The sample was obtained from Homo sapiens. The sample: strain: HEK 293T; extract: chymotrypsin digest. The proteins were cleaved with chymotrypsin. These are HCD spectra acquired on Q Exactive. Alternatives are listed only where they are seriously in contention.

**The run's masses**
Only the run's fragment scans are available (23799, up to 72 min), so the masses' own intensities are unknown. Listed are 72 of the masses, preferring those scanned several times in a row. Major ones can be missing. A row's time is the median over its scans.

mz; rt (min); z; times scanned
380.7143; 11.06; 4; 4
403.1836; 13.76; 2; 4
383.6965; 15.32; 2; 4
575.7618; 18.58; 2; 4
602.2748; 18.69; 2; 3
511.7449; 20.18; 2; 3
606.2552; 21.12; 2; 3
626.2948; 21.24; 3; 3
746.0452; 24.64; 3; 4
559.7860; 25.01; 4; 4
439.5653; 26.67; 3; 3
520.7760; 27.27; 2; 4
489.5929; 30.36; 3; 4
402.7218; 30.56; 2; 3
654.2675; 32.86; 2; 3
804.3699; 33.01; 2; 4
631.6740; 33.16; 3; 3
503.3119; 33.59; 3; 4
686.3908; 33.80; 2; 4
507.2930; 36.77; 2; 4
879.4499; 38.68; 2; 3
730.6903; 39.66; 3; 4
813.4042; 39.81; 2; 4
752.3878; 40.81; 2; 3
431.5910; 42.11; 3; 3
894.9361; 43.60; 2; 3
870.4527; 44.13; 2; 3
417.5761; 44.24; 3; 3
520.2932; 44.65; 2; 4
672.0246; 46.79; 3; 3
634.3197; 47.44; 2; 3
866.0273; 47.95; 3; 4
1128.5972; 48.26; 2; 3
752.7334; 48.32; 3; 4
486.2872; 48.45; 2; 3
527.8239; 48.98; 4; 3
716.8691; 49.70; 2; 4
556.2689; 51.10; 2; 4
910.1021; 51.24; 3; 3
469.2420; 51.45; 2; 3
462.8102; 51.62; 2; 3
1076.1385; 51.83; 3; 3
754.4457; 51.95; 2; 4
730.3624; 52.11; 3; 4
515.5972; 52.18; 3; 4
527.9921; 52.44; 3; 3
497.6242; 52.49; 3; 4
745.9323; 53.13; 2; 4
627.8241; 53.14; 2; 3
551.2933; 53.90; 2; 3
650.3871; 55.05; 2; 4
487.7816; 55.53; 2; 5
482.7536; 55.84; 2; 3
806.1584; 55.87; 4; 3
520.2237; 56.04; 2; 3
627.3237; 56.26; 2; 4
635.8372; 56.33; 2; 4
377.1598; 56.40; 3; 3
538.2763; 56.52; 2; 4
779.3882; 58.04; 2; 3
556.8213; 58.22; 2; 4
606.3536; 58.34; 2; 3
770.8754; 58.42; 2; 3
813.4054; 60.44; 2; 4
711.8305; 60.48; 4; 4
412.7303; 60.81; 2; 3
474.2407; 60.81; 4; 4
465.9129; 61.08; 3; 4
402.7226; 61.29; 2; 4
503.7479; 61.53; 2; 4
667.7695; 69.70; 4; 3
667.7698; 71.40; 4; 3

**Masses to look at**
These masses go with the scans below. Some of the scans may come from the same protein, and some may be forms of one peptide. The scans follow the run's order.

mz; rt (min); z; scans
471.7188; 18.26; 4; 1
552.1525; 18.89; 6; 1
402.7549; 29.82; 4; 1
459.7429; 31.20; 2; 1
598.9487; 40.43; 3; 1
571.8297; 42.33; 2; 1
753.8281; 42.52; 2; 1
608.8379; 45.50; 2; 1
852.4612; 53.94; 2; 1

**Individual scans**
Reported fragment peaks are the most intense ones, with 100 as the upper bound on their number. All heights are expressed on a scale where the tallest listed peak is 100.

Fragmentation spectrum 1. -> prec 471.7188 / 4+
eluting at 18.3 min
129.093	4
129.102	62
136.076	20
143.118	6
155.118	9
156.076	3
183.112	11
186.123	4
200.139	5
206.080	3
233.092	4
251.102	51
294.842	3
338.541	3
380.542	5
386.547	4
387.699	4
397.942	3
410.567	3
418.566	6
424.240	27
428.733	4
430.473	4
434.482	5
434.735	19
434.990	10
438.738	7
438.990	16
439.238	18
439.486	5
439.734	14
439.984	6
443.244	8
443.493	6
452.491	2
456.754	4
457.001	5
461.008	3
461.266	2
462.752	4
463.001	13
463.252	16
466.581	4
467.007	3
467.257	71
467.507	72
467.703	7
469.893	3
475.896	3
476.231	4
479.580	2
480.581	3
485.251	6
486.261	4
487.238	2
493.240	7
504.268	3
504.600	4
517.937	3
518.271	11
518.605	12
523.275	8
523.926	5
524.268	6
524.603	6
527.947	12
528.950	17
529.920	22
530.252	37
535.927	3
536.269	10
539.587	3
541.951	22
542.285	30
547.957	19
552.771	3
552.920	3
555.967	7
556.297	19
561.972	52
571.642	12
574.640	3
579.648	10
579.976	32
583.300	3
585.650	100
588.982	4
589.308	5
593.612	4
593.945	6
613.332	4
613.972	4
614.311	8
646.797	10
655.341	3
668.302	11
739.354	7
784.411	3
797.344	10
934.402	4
Annotation: 251.102 a2, 530.252 b13^3 iso1, 529.920 b13^3, 136.076 immonium Y, 668.302 y5, 797.344 y6, 646.797 y10^2, 467.703 y7^2, 493.240 y12^3, 739.354 y12^2, 934.402 y7, 535.927 y13^3
Leading candidate: DYQGKTEKHESQRDY
Conf.: 90%
From: Src substrate cortactin (CTTN, Q14247)

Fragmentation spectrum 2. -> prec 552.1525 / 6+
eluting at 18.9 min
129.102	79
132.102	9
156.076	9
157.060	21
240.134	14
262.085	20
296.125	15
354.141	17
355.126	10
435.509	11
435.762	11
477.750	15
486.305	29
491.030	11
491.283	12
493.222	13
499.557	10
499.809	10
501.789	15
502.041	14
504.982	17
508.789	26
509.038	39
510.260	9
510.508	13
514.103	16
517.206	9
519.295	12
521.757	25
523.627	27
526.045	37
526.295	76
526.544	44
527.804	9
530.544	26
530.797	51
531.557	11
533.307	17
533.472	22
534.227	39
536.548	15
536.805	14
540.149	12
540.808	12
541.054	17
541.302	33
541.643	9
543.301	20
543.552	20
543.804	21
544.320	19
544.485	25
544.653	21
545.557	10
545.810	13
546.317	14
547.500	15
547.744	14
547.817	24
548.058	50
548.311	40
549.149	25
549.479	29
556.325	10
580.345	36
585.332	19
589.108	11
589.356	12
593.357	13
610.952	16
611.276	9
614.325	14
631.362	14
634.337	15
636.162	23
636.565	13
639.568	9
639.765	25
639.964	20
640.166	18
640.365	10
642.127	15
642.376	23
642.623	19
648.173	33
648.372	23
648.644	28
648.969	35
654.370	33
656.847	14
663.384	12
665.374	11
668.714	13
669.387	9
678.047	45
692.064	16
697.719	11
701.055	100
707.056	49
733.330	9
Annotation: no ion series assigned
Leading candidate: no peptide assigned

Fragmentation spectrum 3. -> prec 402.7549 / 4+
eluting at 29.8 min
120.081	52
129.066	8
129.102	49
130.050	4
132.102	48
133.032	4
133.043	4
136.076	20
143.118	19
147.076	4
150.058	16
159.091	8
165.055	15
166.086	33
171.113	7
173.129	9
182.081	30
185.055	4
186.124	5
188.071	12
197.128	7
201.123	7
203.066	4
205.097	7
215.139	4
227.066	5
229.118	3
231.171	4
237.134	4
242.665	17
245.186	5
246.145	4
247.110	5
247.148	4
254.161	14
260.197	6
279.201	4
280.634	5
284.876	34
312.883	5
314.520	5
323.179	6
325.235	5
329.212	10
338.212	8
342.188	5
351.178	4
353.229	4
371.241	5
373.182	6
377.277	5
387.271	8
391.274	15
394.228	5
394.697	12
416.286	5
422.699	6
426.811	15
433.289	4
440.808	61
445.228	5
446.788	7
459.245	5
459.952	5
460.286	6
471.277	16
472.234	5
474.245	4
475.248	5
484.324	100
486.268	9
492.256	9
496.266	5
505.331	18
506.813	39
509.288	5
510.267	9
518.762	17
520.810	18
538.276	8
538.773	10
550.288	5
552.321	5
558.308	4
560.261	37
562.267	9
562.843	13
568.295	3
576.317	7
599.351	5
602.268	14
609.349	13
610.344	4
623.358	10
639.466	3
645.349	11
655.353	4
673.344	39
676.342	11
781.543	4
Annotation: 484.324 y4, 440.808 b8^2, 132.102 y1, 505.331 b9^2, 242.665 y4^2, 391.274 b7^2, 562.843 b10^2, 387.271 y3, 460.286 b12^3 iso1, 599.351 y5, 459.952 b12^3, 231.171 y2, 353.229 int. PRV, 781.543 b7, 639.466 b5
Leading candidate: LRKIKAAVEDPRVL
Conf.: 99%
From: Dihydrolipoyllysine-residue succinyltransferase component of 2-oxoglutarate dehydrogenase complex, mitochondrial (DLST, P36957)

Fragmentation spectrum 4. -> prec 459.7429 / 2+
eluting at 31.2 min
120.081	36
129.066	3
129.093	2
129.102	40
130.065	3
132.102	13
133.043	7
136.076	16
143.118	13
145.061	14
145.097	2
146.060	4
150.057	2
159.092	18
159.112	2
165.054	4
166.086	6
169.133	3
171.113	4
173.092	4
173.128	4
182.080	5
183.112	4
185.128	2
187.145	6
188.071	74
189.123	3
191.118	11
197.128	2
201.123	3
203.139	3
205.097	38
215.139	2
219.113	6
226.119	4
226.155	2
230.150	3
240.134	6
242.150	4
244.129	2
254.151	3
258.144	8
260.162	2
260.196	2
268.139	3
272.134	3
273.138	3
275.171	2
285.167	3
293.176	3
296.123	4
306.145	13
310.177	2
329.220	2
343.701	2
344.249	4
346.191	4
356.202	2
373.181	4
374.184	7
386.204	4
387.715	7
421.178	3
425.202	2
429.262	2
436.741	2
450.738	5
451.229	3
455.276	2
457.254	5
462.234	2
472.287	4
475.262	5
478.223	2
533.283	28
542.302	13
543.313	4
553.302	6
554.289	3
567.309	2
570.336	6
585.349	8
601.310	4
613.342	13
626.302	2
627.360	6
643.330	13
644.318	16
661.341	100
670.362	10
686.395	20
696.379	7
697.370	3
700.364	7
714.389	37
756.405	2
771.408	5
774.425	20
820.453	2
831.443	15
Annotation: 661.341 y5, 205.097 y1, 714.389 b7, 533.283 y4, 686.395 a7, 774.425 y6, 159.092 immonium W, 644.318 y5-NH3, 831.443 y7, 145.061 b2, 143.118 int. GI-CO, 613.342 b6, 306.145 y2, 643.330 y5-H2O, 542.302 b5, 585.349 a6, 258.144 b3, 696.379 b7-H2O, 387.715 y6^2, 240.134 b3-H2O, 457.254 int. QRAT, 450.738 p-H2O^2, 173.092 int. AT, 171.113 int. GI, 386.204 b4, 242.150 int. IQ, 230.150 a3, 451.229 p-NH3^2, 285.167 int. QR, 145.097 int. AT-CO, 356.202 int. QRA
Leading candidate: SGIQRATW
Conf.: 99%
From: Small ribosomal subunit protein uS14m (MRPS14, O60783)

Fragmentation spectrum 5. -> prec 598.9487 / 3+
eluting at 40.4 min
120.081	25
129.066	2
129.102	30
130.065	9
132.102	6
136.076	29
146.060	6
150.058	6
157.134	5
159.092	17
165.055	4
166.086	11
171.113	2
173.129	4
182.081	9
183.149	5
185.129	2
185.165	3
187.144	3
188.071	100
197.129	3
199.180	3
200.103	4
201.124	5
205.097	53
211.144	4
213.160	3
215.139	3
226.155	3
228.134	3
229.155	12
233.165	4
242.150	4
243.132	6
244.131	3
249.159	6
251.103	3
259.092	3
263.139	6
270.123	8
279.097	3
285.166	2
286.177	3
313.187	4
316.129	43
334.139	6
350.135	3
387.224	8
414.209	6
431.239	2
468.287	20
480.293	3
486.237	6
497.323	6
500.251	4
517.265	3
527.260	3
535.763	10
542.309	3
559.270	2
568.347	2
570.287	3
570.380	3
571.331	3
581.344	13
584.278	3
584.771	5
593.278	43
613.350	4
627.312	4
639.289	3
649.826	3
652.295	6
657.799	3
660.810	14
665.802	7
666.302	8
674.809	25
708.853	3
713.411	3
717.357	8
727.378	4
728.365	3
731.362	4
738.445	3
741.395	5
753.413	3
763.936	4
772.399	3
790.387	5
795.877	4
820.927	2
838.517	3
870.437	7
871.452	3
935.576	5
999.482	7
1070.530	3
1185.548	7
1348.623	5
Annotation: 205.097 y1, 593.278 b10^2, 316.129 y2-H2O, 136.076 immonium Y, 674.809 b11^2, 159.092 immonium W, 535.763 b9^2, 666.302 b11-NH3^2, 1185.548 b10, 999.482 b8, 665.802 b11-H2O^2, 870.437 b7, 263.139 b4-NH3^2, 334.139 y2, 414.209 b3, 741.395 b6, 584.771 b10-NH3^2, 1348.623 b11, 731.362 b12^2, 500.251 b8^2, 613.350 b5, 795.877 b13^2, 542.309 b4, 584.278 b10-H2O^2, 350.135 int. ADY, 527.260 b9-NH3^2, 1070.530 b9, 285.166 b2
Leading candidate: RQEKAQEEADYIEW
Conf.: 99%
From: Protein KRI1 homolog (KRI1, Q8N9T8)

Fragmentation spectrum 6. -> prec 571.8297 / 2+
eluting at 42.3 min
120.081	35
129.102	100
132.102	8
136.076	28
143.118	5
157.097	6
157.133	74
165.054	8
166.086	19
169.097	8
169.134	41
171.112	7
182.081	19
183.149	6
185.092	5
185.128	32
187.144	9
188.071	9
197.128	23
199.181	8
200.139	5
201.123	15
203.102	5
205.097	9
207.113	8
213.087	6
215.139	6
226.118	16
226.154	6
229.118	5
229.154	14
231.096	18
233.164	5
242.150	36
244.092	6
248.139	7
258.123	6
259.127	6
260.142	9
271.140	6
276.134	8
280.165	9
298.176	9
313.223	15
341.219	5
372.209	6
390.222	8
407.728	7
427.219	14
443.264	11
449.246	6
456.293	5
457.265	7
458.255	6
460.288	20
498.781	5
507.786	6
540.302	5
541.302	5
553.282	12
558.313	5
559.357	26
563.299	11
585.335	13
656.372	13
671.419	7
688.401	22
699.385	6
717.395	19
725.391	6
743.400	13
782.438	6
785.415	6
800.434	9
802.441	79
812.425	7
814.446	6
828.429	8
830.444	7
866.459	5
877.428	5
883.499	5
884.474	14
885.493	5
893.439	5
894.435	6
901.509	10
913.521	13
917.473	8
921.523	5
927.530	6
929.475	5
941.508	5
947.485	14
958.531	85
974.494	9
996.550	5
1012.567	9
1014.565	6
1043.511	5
Annotation: 958.531 y9, 802.441 y7, 157.133 a2, 242.150 b3, 185.128 b2, 559.357 y5, 688.401 y6, 460.288 y4, 313.223 a4, 443.264 y4-NH3, 901.509 y8, 132.102 y1, 785.415 y7-NH3, 271.140 int. GVN, 941.508 y9-NH3, 883.499 y8-H2O, 341.219 b4
Leading candidate: AIGVNEVTRAL
Conf.: 99%
From: Ribonuclease P protein subunit p38 (RPP38, P78345)

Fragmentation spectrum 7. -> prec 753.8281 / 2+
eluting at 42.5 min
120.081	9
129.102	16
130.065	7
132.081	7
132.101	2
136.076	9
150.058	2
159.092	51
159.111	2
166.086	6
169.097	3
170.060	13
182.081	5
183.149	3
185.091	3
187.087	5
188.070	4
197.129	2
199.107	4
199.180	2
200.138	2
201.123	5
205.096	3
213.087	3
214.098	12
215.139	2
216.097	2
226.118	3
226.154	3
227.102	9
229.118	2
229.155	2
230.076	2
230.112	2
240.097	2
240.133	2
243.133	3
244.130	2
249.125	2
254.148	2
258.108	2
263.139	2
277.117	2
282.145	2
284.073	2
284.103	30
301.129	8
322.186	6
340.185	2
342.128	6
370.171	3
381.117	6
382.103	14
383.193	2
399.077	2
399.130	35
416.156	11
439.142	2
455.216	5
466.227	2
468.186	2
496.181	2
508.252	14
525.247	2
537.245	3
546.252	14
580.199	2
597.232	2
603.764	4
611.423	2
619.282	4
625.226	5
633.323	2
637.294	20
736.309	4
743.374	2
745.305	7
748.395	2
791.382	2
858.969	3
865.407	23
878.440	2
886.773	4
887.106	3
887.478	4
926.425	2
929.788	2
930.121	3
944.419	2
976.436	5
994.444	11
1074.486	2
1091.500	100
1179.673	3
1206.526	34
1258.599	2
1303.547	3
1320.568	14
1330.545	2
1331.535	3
Annotation: 1091.500 y9, 159.092 immonium W, 399.130 b3-NH3, 1206.526 y10, 284.103 b2-NH3, 865.407 y7, 637.294 y5, 1320.568 y11, 546.252 y9^2, 508.252 y4, 416.156 b3, 994.444 y8, 227.102 int. PE, 120.081 immonium F, 301.129 b2, 342.128 int. DPE, 166.086 y1, 322.186 y2, 455.216 int. DPEL, 201.123 int. LD-CO, 976.436 y8-H2O, 625.226 b5-NH3, 619.282 y5-H2O, 603.764 y10^2, 199.107 int. PE-CO, 1303.547 y11-NH3, 185.091 int. DP-CO, 213.087 int. DP, 537.245 y9-H2O^2, 243.133 int. EL, 215.139 int. EL-CO, 229.118 int. LD, 340.185 int. PEL, 230.076 int. ND, 496.181 b4-NH3
Leading candidate: WNDPELDEGERF
Conf.: 99%
From: Protein KRI1 homolog (KRI1, Q8N9T8)

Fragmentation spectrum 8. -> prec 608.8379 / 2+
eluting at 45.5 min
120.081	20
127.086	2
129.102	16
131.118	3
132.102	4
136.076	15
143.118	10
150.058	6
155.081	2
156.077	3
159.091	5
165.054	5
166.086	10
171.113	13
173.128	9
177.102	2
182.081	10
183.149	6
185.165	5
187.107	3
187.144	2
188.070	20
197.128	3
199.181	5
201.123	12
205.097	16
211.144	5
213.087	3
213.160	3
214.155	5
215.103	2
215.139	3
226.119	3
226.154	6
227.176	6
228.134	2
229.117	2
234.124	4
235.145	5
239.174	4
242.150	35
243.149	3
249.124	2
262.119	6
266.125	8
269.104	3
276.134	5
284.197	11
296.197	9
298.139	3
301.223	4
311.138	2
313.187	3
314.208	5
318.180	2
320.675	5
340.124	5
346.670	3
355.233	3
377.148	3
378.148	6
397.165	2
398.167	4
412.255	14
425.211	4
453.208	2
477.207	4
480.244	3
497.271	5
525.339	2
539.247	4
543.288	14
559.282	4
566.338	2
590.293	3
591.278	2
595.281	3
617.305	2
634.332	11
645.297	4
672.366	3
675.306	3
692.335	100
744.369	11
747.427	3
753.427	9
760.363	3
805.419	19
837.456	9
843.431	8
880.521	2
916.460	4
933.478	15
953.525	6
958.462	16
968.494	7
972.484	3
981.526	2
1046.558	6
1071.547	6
Annotation: 692.335 y6, 120.081 immonium F, 805.419 y7, 933.478 y8, 412.255 b4, 171.113 b2, 284.197 b3, 143.118 a2, 166.086 y1, 1046.558 y9, 916.460 y8-NH3, 346.670 y6^2, 355.233 int. IQI, 675.306 y6-NH3, 595.281 y5, 525.339 b5
Leading candidate: AVIQIPGSREF
Conf.: 99%
From: Zinc finger CCHC domain-containing protein 3 (ZCCHC3, Q9NUD5)

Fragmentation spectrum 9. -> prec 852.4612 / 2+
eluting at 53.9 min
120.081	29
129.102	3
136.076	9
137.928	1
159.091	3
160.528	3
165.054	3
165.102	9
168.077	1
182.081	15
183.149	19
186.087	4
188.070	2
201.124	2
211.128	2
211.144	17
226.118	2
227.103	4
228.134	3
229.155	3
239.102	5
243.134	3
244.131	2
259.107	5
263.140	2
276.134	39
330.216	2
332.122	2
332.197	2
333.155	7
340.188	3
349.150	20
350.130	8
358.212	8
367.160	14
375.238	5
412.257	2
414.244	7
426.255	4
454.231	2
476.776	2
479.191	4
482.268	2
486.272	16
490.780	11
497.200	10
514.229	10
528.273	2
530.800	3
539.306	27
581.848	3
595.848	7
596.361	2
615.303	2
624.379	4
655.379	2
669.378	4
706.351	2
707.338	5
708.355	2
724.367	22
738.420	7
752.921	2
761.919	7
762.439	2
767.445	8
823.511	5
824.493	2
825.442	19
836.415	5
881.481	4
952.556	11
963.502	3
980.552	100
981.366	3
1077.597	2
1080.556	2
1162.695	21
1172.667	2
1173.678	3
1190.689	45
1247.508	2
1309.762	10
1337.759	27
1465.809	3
Annotation: 980.552 b9, 1190.689 b11, 276.134 int. FQ, 120.081 immonium F, 539.306 b10^2, 1337.759 b12, 724.367 y6, 1162.695 a11, 349.150 y3-H2O, 183.149 int. PI-CO, 211.144 int. PI, 486.272 int. PIFQ, 182.081 y1, 367.160 y3, 952.556 a9, 490.780 b9^2, 514.229 y4, 497.200 y4-NH3, 1309.762 a12, 136.076 immonium Y, 358.212 int. PIF, 350.130 y3-NH3, 414.244 b4, 333.155 int. FQG, 761.919 b14^2, 738.420 b7, 595.848 b11^2, 707.338 y6-NH3, 239.102 y2, 624.379 b6, 669.378 b12^2, 186.087 int. QG, 426.255 b8^2, 227.103 int. EP, 228.134 int. IN, 530.800 b10-NH3^2, 1465.809 b13, 129.102 a2, 340.188 int. LEP, 1173.678 b11-NH3, 243.134 int. LE, 752.921 b14-H2O^2, 482.268 b9-NH3^2, 454.231 int. NLEP, 1172.667 b11-H2O, 1077.597 b10
Leading candidate: VGTRPINLEPIFQGY
Conf.: 99%
From: Keratin, type II cytoskeletal 2 epidermal (KRT2, P35908) (or a close relative), a common contaminant

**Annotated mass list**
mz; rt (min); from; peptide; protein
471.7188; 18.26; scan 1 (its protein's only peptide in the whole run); DYQGKTEKHESQRDY; CTTN (rests on one peptide)
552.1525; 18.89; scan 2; unknown; -
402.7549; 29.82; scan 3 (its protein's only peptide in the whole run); LRKIKAAVEDPRVL; DLST (rests on one peptide)
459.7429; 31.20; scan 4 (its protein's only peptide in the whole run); SGIQRATW; MRPS14 (rests on one peptide)
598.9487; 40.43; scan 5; RQEKAQEEADYIEW; KRI1
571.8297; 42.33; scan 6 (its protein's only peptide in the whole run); AIGVNEVTRAL; RPP38 (rests on one peptide)
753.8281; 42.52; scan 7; WNDPELDEGERF; KRI1
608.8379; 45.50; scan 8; AVIQIPGSREF; ZCCHC3
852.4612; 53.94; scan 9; VGTRPINLEPIFQGY; KRT2 (or a close relative), a contaminant

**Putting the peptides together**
- Scans 5 and 7: 2 peptides of Protein KRI1 homolog (KRI1, Q8N9T8). These scans cover residues 192-205 and 228-239 of its 703 residues.